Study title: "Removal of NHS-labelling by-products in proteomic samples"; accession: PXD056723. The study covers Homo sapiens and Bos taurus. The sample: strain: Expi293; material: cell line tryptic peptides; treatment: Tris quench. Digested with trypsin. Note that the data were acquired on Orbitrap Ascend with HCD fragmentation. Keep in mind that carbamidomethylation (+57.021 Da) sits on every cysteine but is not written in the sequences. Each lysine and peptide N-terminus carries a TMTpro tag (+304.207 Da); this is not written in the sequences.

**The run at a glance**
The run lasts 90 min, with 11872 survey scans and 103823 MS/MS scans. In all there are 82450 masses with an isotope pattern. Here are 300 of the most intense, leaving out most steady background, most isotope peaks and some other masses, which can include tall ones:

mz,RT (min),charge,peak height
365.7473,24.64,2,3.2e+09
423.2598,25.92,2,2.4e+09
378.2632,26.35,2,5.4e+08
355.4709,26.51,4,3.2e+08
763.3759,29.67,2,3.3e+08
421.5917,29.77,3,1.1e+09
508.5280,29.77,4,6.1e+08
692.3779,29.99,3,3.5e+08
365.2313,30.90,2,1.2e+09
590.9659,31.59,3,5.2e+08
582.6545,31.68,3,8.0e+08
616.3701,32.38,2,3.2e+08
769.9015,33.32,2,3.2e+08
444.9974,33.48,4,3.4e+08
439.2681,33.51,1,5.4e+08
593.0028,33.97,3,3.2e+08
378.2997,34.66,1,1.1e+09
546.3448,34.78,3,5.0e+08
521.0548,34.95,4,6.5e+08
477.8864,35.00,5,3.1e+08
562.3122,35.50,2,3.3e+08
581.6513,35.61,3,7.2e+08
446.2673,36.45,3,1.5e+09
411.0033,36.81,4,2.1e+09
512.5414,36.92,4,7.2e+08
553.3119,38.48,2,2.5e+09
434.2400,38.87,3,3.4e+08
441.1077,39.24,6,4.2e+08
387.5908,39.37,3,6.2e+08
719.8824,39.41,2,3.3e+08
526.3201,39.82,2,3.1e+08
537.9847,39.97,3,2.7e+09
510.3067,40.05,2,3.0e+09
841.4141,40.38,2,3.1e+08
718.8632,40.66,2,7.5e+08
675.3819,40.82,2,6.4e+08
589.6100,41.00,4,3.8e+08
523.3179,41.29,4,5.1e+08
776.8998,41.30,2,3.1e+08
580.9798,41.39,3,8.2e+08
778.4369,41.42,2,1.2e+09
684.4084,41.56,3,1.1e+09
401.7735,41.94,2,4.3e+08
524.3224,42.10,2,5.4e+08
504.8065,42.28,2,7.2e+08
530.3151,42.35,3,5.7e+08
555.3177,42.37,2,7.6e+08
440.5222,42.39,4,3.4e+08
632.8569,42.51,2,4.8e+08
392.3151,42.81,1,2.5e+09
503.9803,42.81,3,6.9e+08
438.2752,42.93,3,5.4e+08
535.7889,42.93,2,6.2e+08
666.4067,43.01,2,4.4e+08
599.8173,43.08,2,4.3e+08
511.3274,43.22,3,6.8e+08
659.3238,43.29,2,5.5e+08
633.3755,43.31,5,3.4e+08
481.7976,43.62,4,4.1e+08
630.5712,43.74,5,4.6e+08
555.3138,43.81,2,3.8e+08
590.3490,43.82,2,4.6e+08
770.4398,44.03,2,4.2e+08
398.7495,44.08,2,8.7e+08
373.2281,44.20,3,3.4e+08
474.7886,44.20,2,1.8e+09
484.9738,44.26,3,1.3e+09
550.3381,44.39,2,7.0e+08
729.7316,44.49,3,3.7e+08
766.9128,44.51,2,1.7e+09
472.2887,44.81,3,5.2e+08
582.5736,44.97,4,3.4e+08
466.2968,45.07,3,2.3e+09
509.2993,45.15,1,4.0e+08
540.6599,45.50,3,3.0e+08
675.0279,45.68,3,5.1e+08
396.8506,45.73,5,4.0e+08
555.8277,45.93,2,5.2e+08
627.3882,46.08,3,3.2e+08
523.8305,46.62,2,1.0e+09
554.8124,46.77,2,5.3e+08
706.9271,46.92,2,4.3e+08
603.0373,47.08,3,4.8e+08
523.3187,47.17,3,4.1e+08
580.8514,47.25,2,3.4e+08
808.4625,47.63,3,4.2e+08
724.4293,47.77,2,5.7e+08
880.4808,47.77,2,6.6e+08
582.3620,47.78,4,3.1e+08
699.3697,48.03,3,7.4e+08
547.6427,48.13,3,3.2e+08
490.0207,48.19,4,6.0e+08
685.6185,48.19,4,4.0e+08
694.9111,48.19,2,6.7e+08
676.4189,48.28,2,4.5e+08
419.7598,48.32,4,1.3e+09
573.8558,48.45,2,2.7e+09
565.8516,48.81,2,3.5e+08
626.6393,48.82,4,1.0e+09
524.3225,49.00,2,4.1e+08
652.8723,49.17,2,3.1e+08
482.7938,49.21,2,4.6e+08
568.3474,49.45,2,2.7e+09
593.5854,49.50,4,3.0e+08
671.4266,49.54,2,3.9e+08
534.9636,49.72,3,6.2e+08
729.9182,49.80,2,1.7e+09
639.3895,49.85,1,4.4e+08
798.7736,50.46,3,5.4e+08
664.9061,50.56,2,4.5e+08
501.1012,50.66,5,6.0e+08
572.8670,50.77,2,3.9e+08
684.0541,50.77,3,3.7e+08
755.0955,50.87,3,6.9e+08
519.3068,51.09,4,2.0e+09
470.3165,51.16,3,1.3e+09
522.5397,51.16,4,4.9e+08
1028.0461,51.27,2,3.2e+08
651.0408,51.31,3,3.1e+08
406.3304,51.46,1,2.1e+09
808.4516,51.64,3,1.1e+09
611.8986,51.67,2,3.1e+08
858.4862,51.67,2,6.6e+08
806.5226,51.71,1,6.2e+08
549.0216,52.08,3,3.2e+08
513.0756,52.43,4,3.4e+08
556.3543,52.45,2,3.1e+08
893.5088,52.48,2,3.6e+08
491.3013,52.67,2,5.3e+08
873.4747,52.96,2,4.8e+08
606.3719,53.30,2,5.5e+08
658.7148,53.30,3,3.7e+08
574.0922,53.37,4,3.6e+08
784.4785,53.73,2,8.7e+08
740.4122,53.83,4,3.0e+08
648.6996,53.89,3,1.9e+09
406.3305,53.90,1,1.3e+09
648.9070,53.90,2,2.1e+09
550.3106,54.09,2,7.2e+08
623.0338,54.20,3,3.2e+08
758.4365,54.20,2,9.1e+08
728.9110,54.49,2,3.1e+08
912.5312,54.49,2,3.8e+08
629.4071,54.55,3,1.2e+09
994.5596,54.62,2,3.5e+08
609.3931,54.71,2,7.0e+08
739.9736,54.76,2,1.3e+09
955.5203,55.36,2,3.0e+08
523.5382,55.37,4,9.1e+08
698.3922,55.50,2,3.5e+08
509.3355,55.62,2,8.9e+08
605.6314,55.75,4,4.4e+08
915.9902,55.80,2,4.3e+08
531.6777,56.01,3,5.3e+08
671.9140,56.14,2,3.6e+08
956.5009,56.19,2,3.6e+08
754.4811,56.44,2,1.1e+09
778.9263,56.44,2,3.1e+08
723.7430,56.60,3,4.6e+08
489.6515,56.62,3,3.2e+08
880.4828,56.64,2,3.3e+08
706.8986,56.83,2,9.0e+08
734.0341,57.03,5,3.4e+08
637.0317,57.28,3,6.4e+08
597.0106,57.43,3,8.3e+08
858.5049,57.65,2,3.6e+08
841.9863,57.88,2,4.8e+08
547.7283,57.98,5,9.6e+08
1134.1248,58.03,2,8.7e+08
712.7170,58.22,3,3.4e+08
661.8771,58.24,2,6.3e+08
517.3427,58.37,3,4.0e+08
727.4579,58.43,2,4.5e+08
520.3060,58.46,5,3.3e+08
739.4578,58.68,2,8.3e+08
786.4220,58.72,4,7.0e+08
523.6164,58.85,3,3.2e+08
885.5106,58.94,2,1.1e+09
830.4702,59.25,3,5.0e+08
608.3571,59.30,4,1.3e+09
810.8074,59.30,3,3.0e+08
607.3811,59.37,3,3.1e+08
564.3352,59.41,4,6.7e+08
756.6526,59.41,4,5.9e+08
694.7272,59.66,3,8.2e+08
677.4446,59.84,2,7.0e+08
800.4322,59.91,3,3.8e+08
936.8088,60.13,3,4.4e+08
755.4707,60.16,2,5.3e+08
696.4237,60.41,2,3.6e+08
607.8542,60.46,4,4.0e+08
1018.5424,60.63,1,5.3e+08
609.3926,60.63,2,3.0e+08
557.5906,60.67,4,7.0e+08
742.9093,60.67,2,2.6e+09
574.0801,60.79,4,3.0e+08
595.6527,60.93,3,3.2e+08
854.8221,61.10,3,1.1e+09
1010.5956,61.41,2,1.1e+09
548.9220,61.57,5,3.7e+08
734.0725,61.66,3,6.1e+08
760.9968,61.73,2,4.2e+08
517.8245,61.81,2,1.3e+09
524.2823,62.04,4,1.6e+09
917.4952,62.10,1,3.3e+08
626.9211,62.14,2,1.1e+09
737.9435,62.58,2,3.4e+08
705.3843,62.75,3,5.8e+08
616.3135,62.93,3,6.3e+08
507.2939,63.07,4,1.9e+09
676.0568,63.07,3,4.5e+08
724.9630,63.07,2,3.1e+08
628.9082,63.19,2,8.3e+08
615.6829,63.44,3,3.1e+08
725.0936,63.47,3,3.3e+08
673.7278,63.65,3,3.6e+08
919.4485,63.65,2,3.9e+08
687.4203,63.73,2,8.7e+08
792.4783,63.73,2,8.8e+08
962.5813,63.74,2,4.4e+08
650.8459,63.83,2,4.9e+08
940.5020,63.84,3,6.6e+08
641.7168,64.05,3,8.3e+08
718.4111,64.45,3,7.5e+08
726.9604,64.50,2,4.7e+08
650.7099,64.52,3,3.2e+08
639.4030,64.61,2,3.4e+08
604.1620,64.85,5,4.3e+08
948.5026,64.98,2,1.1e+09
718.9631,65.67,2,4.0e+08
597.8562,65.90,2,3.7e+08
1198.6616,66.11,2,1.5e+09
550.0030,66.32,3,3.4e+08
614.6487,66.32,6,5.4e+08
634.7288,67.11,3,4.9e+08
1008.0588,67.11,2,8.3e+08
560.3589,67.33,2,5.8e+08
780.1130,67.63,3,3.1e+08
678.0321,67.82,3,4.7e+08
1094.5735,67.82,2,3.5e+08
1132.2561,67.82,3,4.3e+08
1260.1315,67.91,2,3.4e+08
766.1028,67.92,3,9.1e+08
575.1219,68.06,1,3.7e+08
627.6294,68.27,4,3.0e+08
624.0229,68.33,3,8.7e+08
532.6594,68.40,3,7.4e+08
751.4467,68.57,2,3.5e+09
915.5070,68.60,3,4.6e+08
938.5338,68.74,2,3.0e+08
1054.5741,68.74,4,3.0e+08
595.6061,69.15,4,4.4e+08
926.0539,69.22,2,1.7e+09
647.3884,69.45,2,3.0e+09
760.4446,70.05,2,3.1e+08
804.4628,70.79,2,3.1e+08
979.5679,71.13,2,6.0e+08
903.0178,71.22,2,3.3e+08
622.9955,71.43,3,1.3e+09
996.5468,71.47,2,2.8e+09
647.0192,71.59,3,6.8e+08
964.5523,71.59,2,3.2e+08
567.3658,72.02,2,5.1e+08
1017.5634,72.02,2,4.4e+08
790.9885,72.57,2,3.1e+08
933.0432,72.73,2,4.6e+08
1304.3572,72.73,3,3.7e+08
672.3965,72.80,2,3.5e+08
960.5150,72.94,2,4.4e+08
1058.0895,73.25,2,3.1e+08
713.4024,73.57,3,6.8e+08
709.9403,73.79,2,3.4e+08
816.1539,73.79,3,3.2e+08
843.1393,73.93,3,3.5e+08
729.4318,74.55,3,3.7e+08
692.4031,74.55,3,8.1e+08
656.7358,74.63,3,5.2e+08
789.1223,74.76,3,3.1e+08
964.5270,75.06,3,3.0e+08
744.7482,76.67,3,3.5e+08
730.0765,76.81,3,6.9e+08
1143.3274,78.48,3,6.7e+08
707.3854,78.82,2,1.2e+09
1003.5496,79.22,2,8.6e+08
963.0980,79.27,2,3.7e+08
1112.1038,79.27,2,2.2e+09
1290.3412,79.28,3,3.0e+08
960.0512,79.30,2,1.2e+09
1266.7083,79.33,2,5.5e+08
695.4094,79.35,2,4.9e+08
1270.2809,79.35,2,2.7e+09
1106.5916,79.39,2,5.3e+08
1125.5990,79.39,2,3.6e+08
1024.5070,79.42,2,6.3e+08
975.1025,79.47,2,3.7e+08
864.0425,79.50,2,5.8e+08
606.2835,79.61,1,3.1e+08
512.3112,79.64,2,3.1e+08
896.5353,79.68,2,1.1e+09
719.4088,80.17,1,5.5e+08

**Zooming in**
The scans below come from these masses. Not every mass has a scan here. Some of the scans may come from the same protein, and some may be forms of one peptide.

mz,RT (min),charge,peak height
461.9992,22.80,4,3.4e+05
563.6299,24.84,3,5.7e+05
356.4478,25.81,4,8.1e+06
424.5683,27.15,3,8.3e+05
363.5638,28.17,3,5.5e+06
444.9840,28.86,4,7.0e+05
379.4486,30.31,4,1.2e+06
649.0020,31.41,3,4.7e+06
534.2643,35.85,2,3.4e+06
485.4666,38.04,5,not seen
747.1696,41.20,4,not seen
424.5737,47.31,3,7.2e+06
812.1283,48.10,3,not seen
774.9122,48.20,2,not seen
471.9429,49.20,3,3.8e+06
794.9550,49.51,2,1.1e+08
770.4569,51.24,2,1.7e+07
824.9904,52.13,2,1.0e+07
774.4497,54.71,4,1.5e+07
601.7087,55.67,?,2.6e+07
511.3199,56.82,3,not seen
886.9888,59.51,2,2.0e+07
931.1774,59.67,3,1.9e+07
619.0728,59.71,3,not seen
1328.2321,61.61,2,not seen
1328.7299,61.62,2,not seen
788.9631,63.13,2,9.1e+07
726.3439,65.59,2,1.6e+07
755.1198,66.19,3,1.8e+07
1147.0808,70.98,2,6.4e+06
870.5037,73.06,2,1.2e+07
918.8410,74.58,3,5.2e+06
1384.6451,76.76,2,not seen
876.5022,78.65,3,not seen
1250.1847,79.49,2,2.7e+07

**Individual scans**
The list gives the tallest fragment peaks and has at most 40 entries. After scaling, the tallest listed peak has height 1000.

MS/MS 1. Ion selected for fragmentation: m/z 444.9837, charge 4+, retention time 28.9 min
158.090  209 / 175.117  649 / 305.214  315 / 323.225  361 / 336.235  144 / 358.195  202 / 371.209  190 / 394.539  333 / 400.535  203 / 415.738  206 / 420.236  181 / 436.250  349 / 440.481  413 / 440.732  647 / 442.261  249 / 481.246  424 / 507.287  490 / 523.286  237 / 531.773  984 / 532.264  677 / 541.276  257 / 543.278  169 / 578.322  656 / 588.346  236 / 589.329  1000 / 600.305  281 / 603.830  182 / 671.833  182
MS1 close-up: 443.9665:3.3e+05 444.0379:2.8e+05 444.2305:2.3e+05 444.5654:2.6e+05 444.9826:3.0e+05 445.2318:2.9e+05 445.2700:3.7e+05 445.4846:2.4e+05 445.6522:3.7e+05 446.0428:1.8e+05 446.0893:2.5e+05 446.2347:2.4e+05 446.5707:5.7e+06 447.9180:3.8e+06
Ranked matches: {"MAAHTMGNATVGRR": 0.99}
Protein: Lamina-associated polypeptide 2, isoform alpha (TMPO, P42166)
Fragment assignments: 158.090 y1-NH3, 175.117 y1, 305.214 whole tag, 358.195 b4++, 371.209 y3-NH3, 400.535 y11+++, 436.250 b1, 440.481 prec-H2O++++, 440.732 prec-NH3++++, 481.246 y9++, 507.287 b2, 531.773 y10++, 578.322 b3, 588.346 y5, 600.305 y11++

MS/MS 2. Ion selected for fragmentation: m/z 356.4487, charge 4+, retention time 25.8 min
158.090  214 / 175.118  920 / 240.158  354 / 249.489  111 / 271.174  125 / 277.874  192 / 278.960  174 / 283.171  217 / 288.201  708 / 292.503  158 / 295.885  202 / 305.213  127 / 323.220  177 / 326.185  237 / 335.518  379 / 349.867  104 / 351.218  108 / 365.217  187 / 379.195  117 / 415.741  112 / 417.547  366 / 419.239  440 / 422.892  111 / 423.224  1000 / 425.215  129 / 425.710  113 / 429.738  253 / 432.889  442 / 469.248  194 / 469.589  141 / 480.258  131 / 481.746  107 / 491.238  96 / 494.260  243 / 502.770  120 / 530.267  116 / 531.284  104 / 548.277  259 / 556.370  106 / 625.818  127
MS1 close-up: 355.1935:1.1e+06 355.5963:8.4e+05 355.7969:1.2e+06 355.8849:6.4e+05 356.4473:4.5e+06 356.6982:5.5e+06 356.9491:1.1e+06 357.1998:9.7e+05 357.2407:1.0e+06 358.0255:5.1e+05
Ranked matches: {"RREEEMIR": 0.99}
Protein: Paraspeckle component 1 (PSPC1, Q8WXF1)
Fragment assignments: 158.090 y1-NH3, 175.118 y1, 249.489 b3+++, 271.174 y2-NH3, 288.201 y2, 292.503 b4+++, 305.213 whole tag, 335.518 b5+++, 365.217 b3-NH3++, 379.195 b6+++, 419.239 y3, 429.738 b4-NH3++, 494.260 b5-NH3++, 502.770 b5++, 530.267 y4-H2O, 548.277 y4

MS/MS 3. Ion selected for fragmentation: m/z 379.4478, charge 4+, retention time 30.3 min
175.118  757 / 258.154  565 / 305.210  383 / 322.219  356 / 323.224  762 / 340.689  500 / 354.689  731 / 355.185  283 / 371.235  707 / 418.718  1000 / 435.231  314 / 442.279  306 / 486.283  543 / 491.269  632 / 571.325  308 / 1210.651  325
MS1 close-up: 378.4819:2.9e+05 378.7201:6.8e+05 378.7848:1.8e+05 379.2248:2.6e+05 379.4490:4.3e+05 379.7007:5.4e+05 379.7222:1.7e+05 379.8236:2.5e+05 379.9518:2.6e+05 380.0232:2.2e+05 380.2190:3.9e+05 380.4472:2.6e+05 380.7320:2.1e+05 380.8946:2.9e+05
Ranked matches: {"HEHQLMLM[+15.9949]R": 0.80, "HEHQLM[+15.9949]LMR": 0.15}
Too few site-determining ions to place the modification firmly.
Protein: Paraspeckle component 1 (PSPC1, Q8WXF1)
Fragment assignments, taking the likeliest candidate: 175.118 y1, 258.154 y2-CH4SO, 305.210 whole tag, 354.689 b3++, 371.235 y3-CH4SO, 418.718 b4++, 435.231 y3, 442.279 b1, 571.325 b2

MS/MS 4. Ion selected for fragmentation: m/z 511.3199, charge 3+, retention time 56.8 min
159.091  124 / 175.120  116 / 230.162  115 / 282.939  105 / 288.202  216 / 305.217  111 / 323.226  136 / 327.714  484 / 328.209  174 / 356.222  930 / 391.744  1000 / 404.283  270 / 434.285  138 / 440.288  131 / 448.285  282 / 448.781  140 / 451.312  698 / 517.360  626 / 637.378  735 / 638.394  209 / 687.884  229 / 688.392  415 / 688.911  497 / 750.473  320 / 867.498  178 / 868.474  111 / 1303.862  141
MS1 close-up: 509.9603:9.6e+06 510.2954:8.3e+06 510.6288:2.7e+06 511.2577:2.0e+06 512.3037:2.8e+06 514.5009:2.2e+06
Ranked matches: {"VLHGALWK": 0.99}
Protein: tRNA (uracil-5-)-methyltransferase homolog A (TRMT2A, Q8IZ69)
Fragment assignments: 159.091 W immonium, 327.714 b3++, 356.222 b4++, 391.744 b5++, 404.283 b1, 434.285 y1-NH3, 448.285 b6++, 451.312 y1, 517.360 b2, 750.473 y3

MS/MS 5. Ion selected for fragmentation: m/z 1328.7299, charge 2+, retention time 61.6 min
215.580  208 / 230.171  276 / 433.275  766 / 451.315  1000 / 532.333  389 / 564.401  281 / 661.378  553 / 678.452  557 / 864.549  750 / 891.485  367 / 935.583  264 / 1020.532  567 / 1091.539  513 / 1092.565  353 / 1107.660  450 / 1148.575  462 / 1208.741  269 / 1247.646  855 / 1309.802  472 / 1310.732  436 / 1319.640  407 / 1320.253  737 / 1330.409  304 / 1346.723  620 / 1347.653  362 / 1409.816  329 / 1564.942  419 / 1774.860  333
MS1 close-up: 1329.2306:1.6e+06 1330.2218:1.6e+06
Ranked matches: {"QVETEEAGVVTTATASVNLK picked at isotope +1": 0.99}
Protein: PC4 and SFRS1-interacting protein (PSIP1, O75475)
Fragment assignments: 433.275 b1, 451.315 y1, 532.333 b2, 564.401 y2, 661.378 b3, 678.452 y3, 864.549 y5, 891.485 b5, 935.583 y6, 1020.532 b6, 1091.539 b7, 1107.660 y8, 1148.575 b8, 1247.646 b9, 1346.723 b10, 1564.942 y13

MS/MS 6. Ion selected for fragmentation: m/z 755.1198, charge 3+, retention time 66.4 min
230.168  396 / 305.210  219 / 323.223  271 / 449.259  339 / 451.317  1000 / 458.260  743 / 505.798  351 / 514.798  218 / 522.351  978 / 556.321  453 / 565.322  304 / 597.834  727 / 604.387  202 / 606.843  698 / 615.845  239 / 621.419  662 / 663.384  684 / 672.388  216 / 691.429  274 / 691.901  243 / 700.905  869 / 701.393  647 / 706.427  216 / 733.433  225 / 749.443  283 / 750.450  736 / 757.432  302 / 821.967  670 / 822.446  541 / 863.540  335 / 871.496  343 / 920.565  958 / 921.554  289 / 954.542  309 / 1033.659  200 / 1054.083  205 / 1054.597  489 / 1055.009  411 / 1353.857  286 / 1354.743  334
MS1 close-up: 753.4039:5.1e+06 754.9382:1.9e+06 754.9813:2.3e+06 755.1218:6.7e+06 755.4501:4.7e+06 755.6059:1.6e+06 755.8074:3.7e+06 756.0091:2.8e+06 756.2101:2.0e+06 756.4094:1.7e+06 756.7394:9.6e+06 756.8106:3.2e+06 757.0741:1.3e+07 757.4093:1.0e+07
Ranked matches: {"TVVSHSLTTLGLEVAK": 0.99}
Protein: Lamina-associated polypeptide 2, isoform alpha (TMPO, P42166)
Fragment assignments: 305.210 whole tag, 449.259 b6-H2O++, 451.317 y1, 458.260 b6++, 505.798 b7-H2O++, 514.798 b7++, 522.351 y2, 556.321 b8-H2O++, 565.322 b8++, 604.387 b3, 606.843 b9-H2O++, 615.845 b9++, 621.419 y3, 663.384 b10-H2O++, 672.388 b10++, 691.429 b4, 691.901 b11-H2O++, 700.905 b11++, 733.433 y4-NH3, 749.443 prec-NH3+++, 750.450 y4, 757.432 b12++, 821.967 b13++, 863.540 y5, 871.496 b14++, 920.565 y6, 1033.659 y7

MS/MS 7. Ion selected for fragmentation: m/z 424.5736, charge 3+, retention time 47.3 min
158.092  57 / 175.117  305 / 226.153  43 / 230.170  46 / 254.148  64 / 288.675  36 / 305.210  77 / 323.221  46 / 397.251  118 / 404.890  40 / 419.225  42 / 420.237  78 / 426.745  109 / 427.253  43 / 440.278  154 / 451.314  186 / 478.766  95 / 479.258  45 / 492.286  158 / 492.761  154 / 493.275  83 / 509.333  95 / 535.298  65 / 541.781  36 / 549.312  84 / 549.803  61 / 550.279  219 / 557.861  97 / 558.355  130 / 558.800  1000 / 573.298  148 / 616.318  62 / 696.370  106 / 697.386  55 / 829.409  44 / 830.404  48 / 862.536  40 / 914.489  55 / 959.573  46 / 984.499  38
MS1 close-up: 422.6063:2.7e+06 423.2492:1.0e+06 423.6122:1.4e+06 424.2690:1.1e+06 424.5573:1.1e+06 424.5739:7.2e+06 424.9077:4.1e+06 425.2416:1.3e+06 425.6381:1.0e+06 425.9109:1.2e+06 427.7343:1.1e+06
Ranked matches: {"DRGFGFIR": 0.99}
Protein: Paraspeckle component 1 (PSPC1, Q8WXF1)
Fragment assignments: 158.092 y1-NH3, 175.117 y1, 288.675 b2++, 305.210 whole tag, 419.225 b5++, 420.237 b1, 426.745 y7++, 492.286 y4, 492.761 b6++, 549.312 b7++, 696.370 y6, 984.499 b6

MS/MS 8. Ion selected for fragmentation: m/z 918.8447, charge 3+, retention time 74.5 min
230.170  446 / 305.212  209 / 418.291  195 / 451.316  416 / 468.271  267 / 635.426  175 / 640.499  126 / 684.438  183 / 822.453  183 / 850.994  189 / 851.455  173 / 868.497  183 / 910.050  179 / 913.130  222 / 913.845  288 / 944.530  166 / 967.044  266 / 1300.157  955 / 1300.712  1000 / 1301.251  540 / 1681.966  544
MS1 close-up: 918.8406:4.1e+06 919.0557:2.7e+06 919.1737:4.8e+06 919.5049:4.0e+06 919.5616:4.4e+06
Ranked matches: {"YGPFVADFADKLNEQK": 0.90}
Protein: ATP synthase peripheral stalk subunit b, mitochondrial (ATP5PB, P24539)
Fragment assignments: 305.212 whole tag, 451.316 y1, 468.271 b1, 684.438 y6++, 822.453 y4, 850.994 y9++, 868.497 b5, 967.044 b12++

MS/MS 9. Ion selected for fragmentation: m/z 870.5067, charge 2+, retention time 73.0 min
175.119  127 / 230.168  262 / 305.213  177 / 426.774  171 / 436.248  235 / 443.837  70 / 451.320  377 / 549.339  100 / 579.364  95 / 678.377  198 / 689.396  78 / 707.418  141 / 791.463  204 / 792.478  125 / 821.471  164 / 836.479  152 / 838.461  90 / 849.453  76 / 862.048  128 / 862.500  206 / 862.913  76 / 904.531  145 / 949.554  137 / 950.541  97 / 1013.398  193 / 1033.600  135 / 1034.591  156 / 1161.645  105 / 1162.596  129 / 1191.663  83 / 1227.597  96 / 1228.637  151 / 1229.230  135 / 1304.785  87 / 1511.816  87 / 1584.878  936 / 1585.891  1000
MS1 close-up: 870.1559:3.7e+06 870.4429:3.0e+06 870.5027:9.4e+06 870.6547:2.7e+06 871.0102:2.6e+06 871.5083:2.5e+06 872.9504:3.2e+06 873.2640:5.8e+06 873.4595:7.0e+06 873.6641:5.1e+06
Ranked matches: {"MLEILEQQK": 0.99}
Protein: Uridine 5'-monophosphate synthase (UMPS, P11172)
Fragment assignments: 305.213 whole tag, 436.248 b1, 451.320 y1, 549.339 b2, 678.377 b3, 791.463 b4, 836.479 y4, 949.554 y5, 1033.600 b6, 1161.645 b7, 1304.785 y8

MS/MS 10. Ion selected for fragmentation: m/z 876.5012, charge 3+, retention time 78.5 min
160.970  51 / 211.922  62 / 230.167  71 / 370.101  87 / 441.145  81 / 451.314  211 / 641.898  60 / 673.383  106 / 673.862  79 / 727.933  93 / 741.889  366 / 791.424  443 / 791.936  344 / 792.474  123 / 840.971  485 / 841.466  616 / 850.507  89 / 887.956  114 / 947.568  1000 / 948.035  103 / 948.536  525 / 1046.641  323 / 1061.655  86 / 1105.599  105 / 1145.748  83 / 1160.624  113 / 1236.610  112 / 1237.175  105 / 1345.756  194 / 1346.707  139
Ranked matches: {"IASWADLVNAHVVPGSGVVK": 0.90}
Protein: Uridine 5'-monophosphate synthase (UMPS, P11172)
Fragment assignments: 451.314 y1, 641.898 y10++, 741.889 b11++, 791.424 b12++, 840.971 b13++, 841.466 b13++ iso1, 850.507 y6, 947.568 y7, 1046.641 y8, 1105.599 y19++, 1345.756 b10

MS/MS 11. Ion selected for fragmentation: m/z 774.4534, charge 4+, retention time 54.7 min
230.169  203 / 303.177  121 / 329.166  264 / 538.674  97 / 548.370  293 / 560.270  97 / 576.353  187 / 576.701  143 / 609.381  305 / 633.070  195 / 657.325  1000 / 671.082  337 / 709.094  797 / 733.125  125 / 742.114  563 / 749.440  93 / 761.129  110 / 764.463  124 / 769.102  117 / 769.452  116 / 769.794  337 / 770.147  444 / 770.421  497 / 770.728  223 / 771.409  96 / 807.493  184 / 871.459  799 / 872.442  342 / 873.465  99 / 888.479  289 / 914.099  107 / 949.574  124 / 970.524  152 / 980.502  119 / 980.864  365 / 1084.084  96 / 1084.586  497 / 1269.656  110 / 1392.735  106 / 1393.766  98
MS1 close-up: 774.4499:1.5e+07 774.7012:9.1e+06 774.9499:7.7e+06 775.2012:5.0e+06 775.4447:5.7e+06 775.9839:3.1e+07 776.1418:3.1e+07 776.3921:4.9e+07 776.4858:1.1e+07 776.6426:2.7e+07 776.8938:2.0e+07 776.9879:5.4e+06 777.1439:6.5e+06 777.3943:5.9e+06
Ranked matches: {"DKLKSELVANNVTLPAGEQR": 0.99}
Protein: Lamina-associated polypeptide 2, isoform alpha (TMPO, P42166)
Fragment assignments: 303.177 y2, 329.166 y6++, 538.674 b6+++, 560.270 y5, 609.381 b8+++, 633.070 b9+++, 657.325 y6, 671.082 b10+++, 709.094 b11+++, 742.114 b12+++, 770.421 y7, 807.493 b6++, 871.459 y8, 970.524 y9, 1084.586 y10, 1269.656 y12

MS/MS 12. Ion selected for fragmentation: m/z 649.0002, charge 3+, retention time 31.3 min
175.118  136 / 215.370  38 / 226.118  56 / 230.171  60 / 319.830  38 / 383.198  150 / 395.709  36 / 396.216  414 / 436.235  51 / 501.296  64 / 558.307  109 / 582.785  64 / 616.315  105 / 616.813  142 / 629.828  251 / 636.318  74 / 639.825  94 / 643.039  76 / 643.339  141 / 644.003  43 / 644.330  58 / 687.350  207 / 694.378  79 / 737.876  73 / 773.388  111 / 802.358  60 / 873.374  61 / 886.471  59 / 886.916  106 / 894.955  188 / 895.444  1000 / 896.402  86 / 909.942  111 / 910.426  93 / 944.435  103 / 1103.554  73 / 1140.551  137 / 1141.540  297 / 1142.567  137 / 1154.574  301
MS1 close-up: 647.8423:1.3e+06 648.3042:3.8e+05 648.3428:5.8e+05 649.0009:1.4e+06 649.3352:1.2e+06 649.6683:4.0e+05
Ranked matches: {"SQRDPLAADESAPQR": 0.99}
Protein: Protein LTV1 homolog (LTV1, Q96GA3)
Fragment assignments: 175.118 y1, 383.198 y3-NH3, 396.216 b4++, 436.235 b5-NH3++, 501.296 b6++, 558.307 y5, 629.828 b9++, 643.339 prec-NH3+++, 687.350 y6, 737.876 b11++, 773.388 b12++, 802.358 y7, 944.435 y9, 1154.574 y11

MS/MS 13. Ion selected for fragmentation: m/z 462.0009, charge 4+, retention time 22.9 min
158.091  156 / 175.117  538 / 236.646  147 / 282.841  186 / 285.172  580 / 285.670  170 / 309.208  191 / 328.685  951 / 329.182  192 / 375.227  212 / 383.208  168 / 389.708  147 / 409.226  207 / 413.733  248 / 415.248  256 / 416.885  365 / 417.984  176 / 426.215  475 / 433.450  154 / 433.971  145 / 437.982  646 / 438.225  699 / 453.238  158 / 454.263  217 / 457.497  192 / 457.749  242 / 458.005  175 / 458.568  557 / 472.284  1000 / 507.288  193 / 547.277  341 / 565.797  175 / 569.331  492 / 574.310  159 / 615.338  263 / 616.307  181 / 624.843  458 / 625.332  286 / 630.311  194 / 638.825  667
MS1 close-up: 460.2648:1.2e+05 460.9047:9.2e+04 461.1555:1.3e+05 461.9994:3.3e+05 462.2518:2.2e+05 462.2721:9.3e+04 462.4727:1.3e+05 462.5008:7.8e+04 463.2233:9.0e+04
Ranked matches: {"RRQEGESEPPVTR": 0.90}
Protein: tRNA (uracil-5-)-methyltransferase homolog A (TRMT2A, Q8IZ69)
Fragment assignments: 158.091 y1-NH3, 175.117 y1, 236.646 y4++, 285.172 y5++, 309.208 b2++, 375.227 y3, 383.208 b7+++, 426.215 b8+++, 457.497 prec-H2O++++, 457.749 prec-NH3++++, 458.568 b9+++, 472.284 y4, 565.797 b7-NH3++, 569.331 y5, 574.310 b7++, 630.311 b8-NH3++, 638.825 b8++

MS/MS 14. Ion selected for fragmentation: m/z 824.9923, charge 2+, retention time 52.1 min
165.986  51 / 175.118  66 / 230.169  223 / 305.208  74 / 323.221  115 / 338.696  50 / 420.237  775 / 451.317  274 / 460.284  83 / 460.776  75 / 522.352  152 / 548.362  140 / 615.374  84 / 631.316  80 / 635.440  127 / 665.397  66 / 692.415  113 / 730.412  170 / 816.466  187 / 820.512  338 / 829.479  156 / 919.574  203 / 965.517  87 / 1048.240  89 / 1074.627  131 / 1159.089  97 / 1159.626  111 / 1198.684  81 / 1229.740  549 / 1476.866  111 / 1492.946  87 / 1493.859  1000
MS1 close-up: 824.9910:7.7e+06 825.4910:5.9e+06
Ranked matches: {"DPNVVGQLAK": 0.99}
Protein: Succinate--CoA ligase [GDP-forming] subunit beta, mitochondrial (SUCLG2, Q96I99)
Fragment assignments: 420.237 b1, 451.317 y1, 522.352 y2, 615.374 y9++, 635.440 y3, 730.412 b4, 816.466 prec-NH3++, 820.512 y5, 829.479 b5, 919.574 y6, 1198.684 b9, 1229.740 y9

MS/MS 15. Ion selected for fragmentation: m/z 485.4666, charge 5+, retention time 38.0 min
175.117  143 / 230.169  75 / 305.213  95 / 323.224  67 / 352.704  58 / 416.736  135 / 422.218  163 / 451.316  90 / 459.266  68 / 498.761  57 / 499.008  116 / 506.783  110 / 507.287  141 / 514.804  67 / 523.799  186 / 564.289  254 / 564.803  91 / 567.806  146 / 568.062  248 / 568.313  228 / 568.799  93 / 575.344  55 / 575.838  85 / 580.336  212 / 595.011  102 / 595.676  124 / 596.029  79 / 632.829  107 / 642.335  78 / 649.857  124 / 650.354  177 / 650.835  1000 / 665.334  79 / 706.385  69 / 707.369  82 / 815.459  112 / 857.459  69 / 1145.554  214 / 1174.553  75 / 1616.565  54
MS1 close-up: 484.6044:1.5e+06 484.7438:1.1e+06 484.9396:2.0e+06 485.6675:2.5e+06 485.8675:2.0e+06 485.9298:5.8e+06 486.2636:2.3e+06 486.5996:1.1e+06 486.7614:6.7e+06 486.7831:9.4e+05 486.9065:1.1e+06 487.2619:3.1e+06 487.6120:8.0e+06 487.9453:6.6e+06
Ranked matches: {"RNEQLTLHDERFEK": 0.90}
Protein: Protein LTV1 homolog (LTV1, Q96GA3)
Fragment assignments: 305.213 whole tag, 352.704 b3++, 416.736 b4++, 422.218 y7+++, 451.316 y1, 506.783 y5++, 514.804 b6-H2O++, 523.799 b6++, 564.289 y6++, 575.344 b2, 580.336 b7++, 632.829 y7++, 706.385 b9++

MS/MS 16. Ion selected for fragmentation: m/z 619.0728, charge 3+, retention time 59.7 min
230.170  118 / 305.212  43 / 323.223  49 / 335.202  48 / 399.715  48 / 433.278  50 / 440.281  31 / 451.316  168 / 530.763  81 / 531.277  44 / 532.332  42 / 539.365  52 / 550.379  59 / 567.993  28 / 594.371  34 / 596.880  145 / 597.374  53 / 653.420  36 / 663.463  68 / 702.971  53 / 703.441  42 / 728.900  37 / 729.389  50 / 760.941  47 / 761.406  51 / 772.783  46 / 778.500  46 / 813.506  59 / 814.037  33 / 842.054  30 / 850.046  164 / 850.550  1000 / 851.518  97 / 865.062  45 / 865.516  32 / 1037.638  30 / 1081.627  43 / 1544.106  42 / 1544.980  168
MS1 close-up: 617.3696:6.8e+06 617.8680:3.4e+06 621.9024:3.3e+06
Ranked matches: {"QVLKDLVK": 0.99}
Protein: Eukaryotic translation initiation factor 3 subunit E (EIF3E, P60228)
Fragment assignments: 305.212 whole tag, 433.278 b1, 451.316 y1, 532.332 b2, 539.365 b4++, 550.379 y2, 596.880 b5++, 653.420 b6++, 663.463 y3, 702.971 y7-H2O++, 778.500 y4

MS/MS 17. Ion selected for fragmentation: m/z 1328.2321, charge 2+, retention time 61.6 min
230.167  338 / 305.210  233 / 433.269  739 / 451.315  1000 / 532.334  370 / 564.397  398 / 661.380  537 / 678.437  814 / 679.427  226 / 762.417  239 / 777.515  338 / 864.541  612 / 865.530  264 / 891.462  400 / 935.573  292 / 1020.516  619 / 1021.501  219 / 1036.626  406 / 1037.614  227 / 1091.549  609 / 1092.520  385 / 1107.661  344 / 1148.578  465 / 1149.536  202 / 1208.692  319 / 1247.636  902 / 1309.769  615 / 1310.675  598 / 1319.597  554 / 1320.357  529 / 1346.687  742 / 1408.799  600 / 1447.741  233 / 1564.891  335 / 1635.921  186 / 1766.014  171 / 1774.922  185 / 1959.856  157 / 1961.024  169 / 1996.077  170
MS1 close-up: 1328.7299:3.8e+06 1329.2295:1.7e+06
Ranked matches: {"QVETEEAGVVTTATASVNLK": 0.99}
Protein: PC4 and SFRS1-interacting protein (PSIP1, O75475)
Fragment assignments: 305.210 whole tag, 433.269 b1, 451.315 y1, 532.334 b2, 564.397 y2, 661.380 b3, 678.437 y3, 762.417 b4, 777.515 y4, 864.541 y5, 891.462 b5, 935.573 y6, 1020.516 b6, 1036.626 y7, 1091.549 b7, 1107.661 y8, 1148.578 b8, 1208.692 y9, 1247.636 b9, 1309.769 y10, 1346.687 b10, 1408.799 y11, 1447.741 b11, 1564.891 y13, 1635.921 y14, 1774.922 b15-NH3, 1961.024 b17-NH3

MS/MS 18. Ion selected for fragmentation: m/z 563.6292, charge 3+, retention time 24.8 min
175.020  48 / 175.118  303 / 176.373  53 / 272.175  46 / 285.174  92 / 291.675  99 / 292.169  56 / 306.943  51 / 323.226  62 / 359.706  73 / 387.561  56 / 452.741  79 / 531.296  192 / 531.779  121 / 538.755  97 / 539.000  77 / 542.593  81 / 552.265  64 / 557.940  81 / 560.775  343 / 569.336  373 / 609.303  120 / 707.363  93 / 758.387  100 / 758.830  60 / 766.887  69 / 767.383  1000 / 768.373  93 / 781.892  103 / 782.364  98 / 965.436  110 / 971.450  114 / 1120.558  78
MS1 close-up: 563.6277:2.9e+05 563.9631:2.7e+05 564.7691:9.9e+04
Against scan 13, the neutral mass is about 156.11 Da lighter. The peaks in common include scan 13's y1, y5 and y5++. Shifted by that mass, divided by the ion's charge: scan 13's b8++ to 560.775 (b7++ here).
Ranked matches: {"RQEGESEPPVTR": 0.99}
Protein: tRNA (uracil-5-)-methyltransferase homolog A (TRMT2A, Q8IZ69)
Fragment assignments: 175.118 y1, 285.174 y5++, 359.706 b3++, 452.741 b5++, 552.265 b7-NH3++, 560.775 b7++, 569.336 y5, 609.303 b8++, 707.363 b10++, 1120.558 b7

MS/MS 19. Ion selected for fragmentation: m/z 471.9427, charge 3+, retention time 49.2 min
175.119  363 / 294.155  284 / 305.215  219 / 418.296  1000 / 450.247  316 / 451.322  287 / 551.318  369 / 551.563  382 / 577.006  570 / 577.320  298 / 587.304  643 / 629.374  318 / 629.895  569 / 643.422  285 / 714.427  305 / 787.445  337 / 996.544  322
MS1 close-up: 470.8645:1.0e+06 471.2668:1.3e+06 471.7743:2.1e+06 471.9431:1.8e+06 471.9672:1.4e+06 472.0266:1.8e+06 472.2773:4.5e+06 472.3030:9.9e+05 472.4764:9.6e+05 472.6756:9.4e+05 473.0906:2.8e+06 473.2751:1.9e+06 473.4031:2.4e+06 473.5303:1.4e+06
Ranked matches: {"LPAGAIHFQR": 0.99}
Protein: Protein OS-9 (OS9, Q3MHX6, Bos taurus)
Fragment assignments: 175.119 y1, 294.155 y4++, 305.215 whole tag, 418.296 b1, 450.247 y3, 587.304 y4, 643.422 b4, 996.544 y9

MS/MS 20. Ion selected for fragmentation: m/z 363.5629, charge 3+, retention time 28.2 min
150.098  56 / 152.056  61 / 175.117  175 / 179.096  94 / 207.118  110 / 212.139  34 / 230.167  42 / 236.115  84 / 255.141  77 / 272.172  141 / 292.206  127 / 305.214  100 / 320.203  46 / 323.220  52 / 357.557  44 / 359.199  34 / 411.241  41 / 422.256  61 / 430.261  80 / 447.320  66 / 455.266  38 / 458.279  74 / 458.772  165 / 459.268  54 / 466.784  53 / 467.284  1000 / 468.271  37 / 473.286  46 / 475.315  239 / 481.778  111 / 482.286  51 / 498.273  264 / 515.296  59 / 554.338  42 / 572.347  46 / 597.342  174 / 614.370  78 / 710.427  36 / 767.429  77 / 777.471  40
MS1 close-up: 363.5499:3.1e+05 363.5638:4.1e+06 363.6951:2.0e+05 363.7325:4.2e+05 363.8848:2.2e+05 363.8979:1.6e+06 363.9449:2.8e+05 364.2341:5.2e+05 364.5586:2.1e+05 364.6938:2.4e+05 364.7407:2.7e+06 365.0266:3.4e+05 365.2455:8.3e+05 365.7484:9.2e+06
Ranked matches: {"GIVSRPR": 0.95}
Protein: Uridine 5'-monophosphate synthase (UMPS, P11172)
Fragment assignments: 175.117 y1, 255.141 y2-NH3, 272.172 y2, 305.214 whole tag, 357.557 prec-H2O+++, 411.241 y3-NH3, 447.320 a2, 475.315 b2, 498.273 y4-NH3, 515.296 y4, 597.342 y5-NH3, 614.370 y5, 710.427 y6-NH3

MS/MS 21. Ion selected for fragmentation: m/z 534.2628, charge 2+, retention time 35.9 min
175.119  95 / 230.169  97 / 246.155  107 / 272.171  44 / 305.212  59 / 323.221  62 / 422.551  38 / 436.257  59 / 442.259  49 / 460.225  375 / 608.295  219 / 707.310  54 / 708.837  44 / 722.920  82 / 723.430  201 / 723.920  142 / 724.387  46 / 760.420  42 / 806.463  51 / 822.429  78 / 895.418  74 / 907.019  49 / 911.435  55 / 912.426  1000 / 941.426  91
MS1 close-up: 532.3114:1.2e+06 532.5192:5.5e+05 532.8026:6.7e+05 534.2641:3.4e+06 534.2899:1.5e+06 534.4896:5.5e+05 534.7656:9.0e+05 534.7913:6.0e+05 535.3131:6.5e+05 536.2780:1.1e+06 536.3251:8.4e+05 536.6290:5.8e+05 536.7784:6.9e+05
Ranked matches: {"MGDMGPR": 0.90}
Protein: Paraspeckle component 1 (PSPC1, Q8WXF1)
Fragment assignments: 175.119 y1, 272.171 y2, 305.212 whole tag, 436.257 b1, 460.225 y4, 608.295 b3

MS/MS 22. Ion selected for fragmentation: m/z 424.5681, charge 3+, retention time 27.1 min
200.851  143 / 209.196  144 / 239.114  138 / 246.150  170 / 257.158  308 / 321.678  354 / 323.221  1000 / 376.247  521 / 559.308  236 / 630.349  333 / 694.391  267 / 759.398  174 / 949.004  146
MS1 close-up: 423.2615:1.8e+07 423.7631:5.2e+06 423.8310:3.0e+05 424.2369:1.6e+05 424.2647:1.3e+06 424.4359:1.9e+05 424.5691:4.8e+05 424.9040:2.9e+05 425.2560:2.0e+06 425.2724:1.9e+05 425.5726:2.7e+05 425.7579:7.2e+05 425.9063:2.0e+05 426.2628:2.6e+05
Ranked matches: {"AHEAALEAR": 0.90}
Protein: ELKS/Rab6-interacting/CAST family member 1 (ERC1, Q8IUD2)
Fragment assignments: 246.150 y2, 257.158 b2++, 321.678 b3++, 376.247 b1, 559.308 y5, 630.349 y6, 759.398 y7

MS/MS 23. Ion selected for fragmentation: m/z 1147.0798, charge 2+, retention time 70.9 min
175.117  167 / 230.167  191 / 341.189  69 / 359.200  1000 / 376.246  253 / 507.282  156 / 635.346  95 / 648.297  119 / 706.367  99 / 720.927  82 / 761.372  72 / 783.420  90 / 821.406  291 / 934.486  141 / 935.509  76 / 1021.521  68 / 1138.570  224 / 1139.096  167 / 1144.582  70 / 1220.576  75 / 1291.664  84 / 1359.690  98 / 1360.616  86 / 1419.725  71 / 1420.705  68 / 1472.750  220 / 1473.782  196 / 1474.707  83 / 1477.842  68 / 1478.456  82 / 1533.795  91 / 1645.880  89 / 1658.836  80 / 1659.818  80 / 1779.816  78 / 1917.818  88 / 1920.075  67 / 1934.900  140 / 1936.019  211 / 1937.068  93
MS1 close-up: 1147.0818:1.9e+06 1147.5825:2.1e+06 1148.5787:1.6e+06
Ranked matches: {"AMQADISQAAQILSSDPSR": 0.99}
Protein: Lamina-associated polypeptide 2, isoform alpha (TMPO, P42166)
Fragment assignments: 175.117 y1, 341.189 y3-H2O, 359.200 y3, 376.246 b1, 507.282 b2, 635.346 b3, 648.297 y6, 706.367 b4, 761.372 y7, 821.406 b5, 934.486 b6, 1021.521 b7, 1138.570 prec-NH3++, 1144.582 y11, 1291.664 b10, 1359.690 y13, 1419.725 b11, 1472.750 y14, 1645.880 b13, 1658.836 y16

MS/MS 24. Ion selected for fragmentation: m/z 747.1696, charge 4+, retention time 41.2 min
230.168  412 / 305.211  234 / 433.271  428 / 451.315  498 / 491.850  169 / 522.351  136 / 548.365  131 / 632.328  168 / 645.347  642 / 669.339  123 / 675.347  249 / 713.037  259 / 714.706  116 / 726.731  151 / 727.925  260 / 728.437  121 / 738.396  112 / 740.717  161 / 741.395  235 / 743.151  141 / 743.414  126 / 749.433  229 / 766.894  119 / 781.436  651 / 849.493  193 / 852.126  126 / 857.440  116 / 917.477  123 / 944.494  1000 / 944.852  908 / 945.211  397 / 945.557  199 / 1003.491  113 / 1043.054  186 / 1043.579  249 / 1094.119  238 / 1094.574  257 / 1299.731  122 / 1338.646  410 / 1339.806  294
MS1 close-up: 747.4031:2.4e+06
Ranked matches: {"QRRPLRPQVVTDDNRTPEAK picked at isotope +1": 0.35, "QDPDPPVWSETKPGVVPPK": 0.30}
Another sequence also explains some of the peaks.
Fragment assignments, taking the likeliest candidate: 305.211 whole tag, 433.271 b1, 451.315 y1, 522.351 y2, 675.347 y9++, 728.437 b3-NH3, 766.894 y11-NH3++, 849.493 y5

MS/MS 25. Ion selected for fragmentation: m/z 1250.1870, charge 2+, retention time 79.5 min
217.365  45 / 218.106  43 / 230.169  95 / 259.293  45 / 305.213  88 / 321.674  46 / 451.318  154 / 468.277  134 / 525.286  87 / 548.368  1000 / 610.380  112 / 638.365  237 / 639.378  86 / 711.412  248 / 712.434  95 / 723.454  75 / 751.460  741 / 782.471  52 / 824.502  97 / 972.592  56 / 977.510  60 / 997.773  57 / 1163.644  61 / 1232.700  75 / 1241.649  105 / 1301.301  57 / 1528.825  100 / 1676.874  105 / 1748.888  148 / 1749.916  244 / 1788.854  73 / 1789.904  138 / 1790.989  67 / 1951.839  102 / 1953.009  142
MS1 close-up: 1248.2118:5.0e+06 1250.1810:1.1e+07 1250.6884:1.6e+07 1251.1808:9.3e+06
Ranked matches: {"YGLIPEEFFQFLYPK": 0.90}
Protein: ATP synthase peripheral stalk subunit b, mitochondrial (ATP5PB, P24539)
Fragment assignments: 305.213 whole tag, 451.318 y1, 468.277 b1, 525.286 b2, 548.368 y2, 610.380 a3, 751.460 b4, 824.502 y4, 1241.649 prec-NH3++, 1528.825 b10, 1748.888 y11

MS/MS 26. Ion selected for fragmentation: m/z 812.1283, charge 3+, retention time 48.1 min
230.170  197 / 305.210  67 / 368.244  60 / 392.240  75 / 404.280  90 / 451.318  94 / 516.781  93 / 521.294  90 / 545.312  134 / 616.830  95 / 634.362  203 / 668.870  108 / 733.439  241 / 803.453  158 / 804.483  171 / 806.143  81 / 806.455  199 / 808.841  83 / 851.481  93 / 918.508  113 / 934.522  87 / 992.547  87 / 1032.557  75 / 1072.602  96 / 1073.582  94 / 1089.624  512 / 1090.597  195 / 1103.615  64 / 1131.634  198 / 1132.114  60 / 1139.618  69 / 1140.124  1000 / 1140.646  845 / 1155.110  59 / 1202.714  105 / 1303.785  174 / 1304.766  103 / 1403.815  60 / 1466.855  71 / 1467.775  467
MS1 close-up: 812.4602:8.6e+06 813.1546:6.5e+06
Ranked matches: {"SELVANNVTLPAGEQRK": 0.99}
Protein: Lamina-associated polypeptide 2, isoform alpha (TMPO, P42166) (or a close relative)
Fragment assignments: 368.244 y3++, 392.240 b1, 451.318 y1, 521.294 b2, 545.312 y7++, 634.362 b3, 733.439 b4, 804.483 b5, 806.143 prec-H2O+++, 806.455 prec-NH3+++, 851.481 y13++, 918.508 b6, 992.547 b16++, 1032.557 b7, 1072.602 y7-NH3, 1089.624 y7, 1131.634 b8, 1202.714 y8, 1303.785 y9

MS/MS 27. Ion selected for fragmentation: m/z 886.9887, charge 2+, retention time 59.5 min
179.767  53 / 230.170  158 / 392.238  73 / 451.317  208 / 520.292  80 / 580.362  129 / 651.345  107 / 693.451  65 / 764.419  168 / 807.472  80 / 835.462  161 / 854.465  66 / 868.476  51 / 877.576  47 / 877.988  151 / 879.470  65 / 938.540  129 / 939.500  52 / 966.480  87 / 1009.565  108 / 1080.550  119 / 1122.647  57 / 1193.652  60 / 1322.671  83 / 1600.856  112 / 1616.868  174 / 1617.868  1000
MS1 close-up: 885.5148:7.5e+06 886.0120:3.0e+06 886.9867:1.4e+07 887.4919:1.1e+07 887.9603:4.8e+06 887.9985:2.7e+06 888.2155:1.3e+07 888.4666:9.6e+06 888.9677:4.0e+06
Ranked matches: {"SQMLAMNIEK": 0.99}
Protein: Eukaryotic translation initiation factor 3 subunit E (EIF3E, P60228)
Fragment assignments: 451.317 y1, 580.362 y2, 651.345 b3, 693.451 y3, 764.419 b4, 807.472 a5, 835.462 b5, 877.988 prec-H2O++, 938.540 y5, 1009.565 y6, 1080.550 b7, 1122.647 y7, 1193.652 b8, 1322.671 b9

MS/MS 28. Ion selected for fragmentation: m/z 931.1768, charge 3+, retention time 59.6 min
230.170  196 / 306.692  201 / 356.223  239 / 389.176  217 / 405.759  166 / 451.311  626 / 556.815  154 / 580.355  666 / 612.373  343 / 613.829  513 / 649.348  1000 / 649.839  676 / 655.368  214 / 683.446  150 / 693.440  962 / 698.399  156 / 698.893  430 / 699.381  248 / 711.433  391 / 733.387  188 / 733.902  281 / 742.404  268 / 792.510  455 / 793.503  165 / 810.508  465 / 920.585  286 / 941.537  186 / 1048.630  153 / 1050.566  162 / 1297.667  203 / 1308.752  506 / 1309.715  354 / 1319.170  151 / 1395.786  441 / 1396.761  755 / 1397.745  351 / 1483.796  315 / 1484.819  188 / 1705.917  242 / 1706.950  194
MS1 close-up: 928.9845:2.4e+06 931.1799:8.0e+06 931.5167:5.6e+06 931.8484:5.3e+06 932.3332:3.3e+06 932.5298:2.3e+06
Ranked matches: {"LGHVVMGNNAVSPYQQVIEK": 0.99}
Protein: Eukaryotic translation initiation factor 3 subunit E (EIF3E, P60228)
Fragment assignments: 306.692 b3++, 356.223 b4++, 389.176 int PYQ, 405.759 b5++, 451.311 y1, 556.815 b8++, 580.355 y2, 612.373 b3, 613.829 b9++, 649.348 b10++, 683.446 a4, 693.440 y3, 698.399 y9++, 698.893 b11++, 711.433 b4, 733.387 b12-H2O++, 733.902 b12-NH3++, 742.404 b12++, 792.510 y4, 810.508 b5, 920.585 y5, 941.537 b6, 1048.630 y6, 1297.667 b10, 1308.752 y8, 1395.786 y9, 1396.761 b11, 1483.796 b12

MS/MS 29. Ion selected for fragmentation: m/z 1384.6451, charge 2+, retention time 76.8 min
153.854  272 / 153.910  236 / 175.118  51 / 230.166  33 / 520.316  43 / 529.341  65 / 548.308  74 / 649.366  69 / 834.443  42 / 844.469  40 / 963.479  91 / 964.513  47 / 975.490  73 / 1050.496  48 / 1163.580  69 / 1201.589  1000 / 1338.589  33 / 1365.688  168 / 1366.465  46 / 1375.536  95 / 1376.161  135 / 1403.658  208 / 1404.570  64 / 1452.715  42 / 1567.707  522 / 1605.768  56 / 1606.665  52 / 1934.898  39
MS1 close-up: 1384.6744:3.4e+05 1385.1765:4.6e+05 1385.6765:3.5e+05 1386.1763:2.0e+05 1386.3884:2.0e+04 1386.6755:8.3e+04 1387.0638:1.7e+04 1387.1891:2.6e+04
Ranked matches: {"GWTGQESLSDSDPEMWELLQR": 0.99}
Protein: Serine hydroxymethyltransferase, mitochondrial (SHMT2, P34897)
Fragment assignments: 175.118 y1, 520.316 a2, 529.341 y4, 548.308 b2, 649.366 b3, 834.443 b5, 844.469 y6, 963.479 b6, 975.490 y7, 1050.496 b7, 1163.580 b8, 1201.589 y9, 1365.688 b10, 1376.161 prec-NH3++, 1403.658 y11, 1452.715 b11, 1567.707 b12, 1934.898 y16

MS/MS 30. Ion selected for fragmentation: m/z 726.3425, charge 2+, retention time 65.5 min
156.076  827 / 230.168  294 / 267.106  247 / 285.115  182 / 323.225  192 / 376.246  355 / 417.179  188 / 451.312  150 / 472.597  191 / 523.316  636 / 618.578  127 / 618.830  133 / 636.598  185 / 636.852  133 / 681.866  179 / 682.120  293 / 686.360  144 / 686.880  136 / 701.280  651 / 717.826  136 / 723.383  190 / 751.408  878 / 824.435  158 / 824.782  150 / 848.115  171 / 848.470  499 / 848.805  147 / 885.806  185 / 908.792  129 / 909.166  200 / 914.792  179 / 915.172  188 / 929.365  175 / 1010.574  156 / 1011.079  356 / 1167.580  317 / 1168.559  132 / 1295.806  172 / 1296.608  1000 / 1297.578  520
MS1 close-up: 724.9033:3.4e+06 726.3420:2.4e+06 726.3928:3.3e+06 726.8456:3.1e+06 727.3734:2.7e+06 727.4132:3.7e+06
Ranked matches: {"AFPMPGFDEH": 0.99}
Protein: Serine hydroxymethyltransferase, mitochondrial (SHMT2, P34897)
Fragment assignments: 156.076 y1, 267.106 y2-H2O, 285.115 y2, 376.246 b1, 523.316 b2, 701.280 y6, 717.826 prec-NH3++, 751.408 b4, 848.470 b5, 929.365 y8, 1167.580 b8, 1296.608 b9

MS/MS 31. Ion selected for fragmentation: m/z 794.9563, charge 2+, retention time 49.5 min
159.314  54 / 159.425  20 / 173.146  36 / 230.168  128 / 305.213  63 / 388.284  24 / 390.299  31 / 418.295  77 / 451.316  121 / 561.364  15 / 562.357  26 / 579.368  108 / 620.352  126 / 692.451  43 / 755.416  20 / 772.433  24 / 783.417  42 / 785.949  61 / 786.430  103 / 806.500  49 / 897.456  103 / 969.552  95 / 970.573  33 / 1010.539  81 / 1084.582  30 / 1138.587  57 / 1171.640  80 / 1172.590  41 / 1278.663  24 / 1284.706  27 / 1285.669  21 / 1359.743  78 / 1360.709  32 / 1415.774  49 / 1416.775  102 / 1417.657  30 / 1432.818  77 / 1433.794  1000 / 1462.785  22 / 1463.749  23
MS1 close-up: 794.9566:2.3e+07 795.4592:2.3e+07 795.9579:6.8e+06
Ranked matches: {"ISYNDLQK": 0.65, "ISYDNLQK": 0.15}
These differ by one swap of neighbours.
Protein: E3 ubiquitin-protein ligase RNF213 (LOC509283, A0A3Q1LV49, Bos taurus), if the peptide is right
Fragment assignments, taking the likeliest candidate: 305.213 whole tag, 390.299 a1, 418.295 b1, 451.316 y1, 561.364 y2-H2O, 562.357 y2-NH3, 579.368 y2, 692.451 y3, 785.949 prec-H2O++, 786.430 prec-NH3++, 897.456 b5, 1010.539 b6, 1084.582 y6, 1138.587 b7, 1171.640 y7

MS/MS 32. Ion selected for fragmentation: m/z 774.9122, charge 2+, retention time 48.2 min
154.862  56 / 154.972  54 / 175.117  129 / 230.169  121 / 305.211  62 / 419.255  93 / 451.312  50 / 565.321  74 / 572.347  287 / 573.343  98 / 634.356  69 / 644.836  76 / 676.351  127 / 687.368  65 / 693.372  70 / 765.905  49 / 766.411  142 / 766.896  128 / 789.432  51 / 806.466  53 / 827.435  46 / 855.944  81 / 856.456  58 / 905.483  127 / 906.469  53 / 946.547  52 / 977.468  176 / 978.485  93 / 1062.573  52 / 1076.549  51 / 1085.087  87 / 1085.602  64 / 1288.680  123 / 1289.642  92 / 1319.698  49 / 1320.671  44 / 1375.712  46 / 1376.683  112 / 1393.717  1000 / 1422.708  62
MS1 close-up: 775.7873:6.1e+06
Ranked matches: {"NTNVEDVLNAR": 0.99}
Protein: Coiled-coil domain-containing protein 43 (CCDC43, Q96MW1)
Fragment assignments: 175.117 y1, 305.211 whole tag, 419.255 b1, 572.347 y5, 634.356 b3, 687.368 y6, 765.905 prec-H2O++, 766.411 prec-NH3++, 977.468 b6, 1076.549 b7

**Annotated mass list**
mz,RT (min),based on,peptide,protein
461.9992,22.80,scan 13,RRQEGESEPPVTR,TRMT2A
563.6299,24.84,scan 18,RQEGESEPPVTR,TRMT2A
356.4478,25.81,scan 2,RREEEMIR,PSPC1
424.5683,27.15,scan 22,AHEAALEAR,ERC1
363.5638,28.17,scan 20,GIVSRPR,UMPS
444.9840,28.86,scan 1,MAAHTMGNATVGRR,TMPO
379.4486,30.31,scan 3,HEHQLMLM[+15.9949]R (site uncertain),PSPC1
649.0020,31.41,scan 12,SQRDPLAADESAPQR,LTV1
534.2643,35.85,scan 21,MGDMGPR,PSPC1
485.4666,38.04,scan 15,RNEQLTLHDERFEK,LTV1
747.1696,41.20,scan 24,QRRPLRPQVVTDDNRTPEAK picked at isotope +1 (only a guess),-
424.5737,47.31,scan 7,DRGFGFIR,PSPC1
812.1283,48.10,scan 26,SELVANNVTLPAGEQRK,TMPO (or a close relative)
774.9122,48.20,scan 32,NTNVEDVLNAR,CCDC43
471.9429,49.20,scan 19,LPAGAIHFQR,OS9
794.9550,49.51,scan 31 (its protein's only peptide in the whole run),ISYNDLQK (uncertain),"E3 ubiquitin-protein ligase RNF213 (A0A3Q1LV49), if the peptide is right (rests on one peptide)"
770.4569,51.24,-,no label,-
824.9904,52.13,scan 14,DPNVVGQLAK,SUCLG2
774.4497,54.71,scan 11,DKLKSELVANNVTLPAGEQR,TMPO
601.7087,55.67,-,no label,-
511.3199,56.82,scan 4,VLHGALWK,TRMT2A
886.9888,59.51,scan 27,SQMLAMNIEK,EIF3E
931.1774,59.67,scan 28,LGHVVMGNNAVSPYQQVIEK,EIF3E
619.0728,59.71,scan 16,QVLKDLVK,EIF3E
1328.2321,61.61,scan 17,QVETEEAGVVTTATASVNLK,PSIP1
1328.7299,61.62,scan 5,QVETEEAGVVTTATASVNLK picked at isotope +1,PSIP1
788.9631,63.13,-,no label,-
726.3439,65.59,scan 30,AFPMPGFDEH,SHMT2
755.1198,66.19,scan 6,TVVSHSLTTLGLEVAK,TMPO
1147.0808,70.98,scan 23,AMQADISQAAQILSSDPSR,TMPO
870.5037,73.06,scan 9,MLEILEQQK,UMPS
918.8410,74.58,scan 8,YGPFVADFADKLNEQK,ATP5PB
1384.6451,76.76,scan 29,GWTGQESLSDSDPEMWELLQR,SHMT2
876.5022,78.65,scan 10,IASWADLVNAHVVPGSGVVK,UMPS
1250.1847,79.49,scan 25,YGLIPEEFFQFLYPK,ATP5PB

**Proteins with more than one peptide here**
- Scans 1, 6, 11, 23 and 26: 5 peptides of Lamina-associated polypeptide 2, isoform alpha (TMPO, P42166). These scans cover residues 14-34, 463-478, 592-610 and 638-651 of its 694 residues. 1 of the peptides could also come from a close relative.
- Scans 2, 3, 7 and 21: 4 peptides of Paraspeckle component 1 (PSPC1, Q8WXF1). These scans cover residues 116-123, 313-321, 358-365 and 393-399 of its 523 residues.
- Scans 4, 13 and 18: 3 peptides of tRNA (uracil-5-)-methyltransferase homolog A (TRMT2A, Q8IZ69). These scans cover residues 128-135 and 155-167 of its 625 residues.
- Scans 8 and 25: 2 peptides of ATP synthase peripheral stalk subunit b, mitochondrial (ATP5PB, P24539). These scans cover residues 56-70 and 116-131 of its 256 residues.
- Scans 9, 10 and 20: 3 peptides of Uridine 5'-monophosphate synthase (UMPS, P11172). These scans cover residues 42-48, 179-187 and 333-352 of its 480 residues.
- Scans 12 and 15: 2 peptides of Protein LTV1 homolog (LTV1, Q96GA3). These scans cover residues 24-38 and 252-265 of its 475 residues.
- Scans 16, 27 and 28: 3 peptides of Eukaryotic translation initiation factor 3 subunit E (EIF3E, P60228). These scans cover residues 272-279, 388-407 and 415-424 of its 445 residues.
- Scans 29 and 30: 2 peptides of Serine hydroxymethyltransferase, mitochondrial (SHMT2, P34897). These scans cover residues 42-62 and 495-504 of its 504 residues.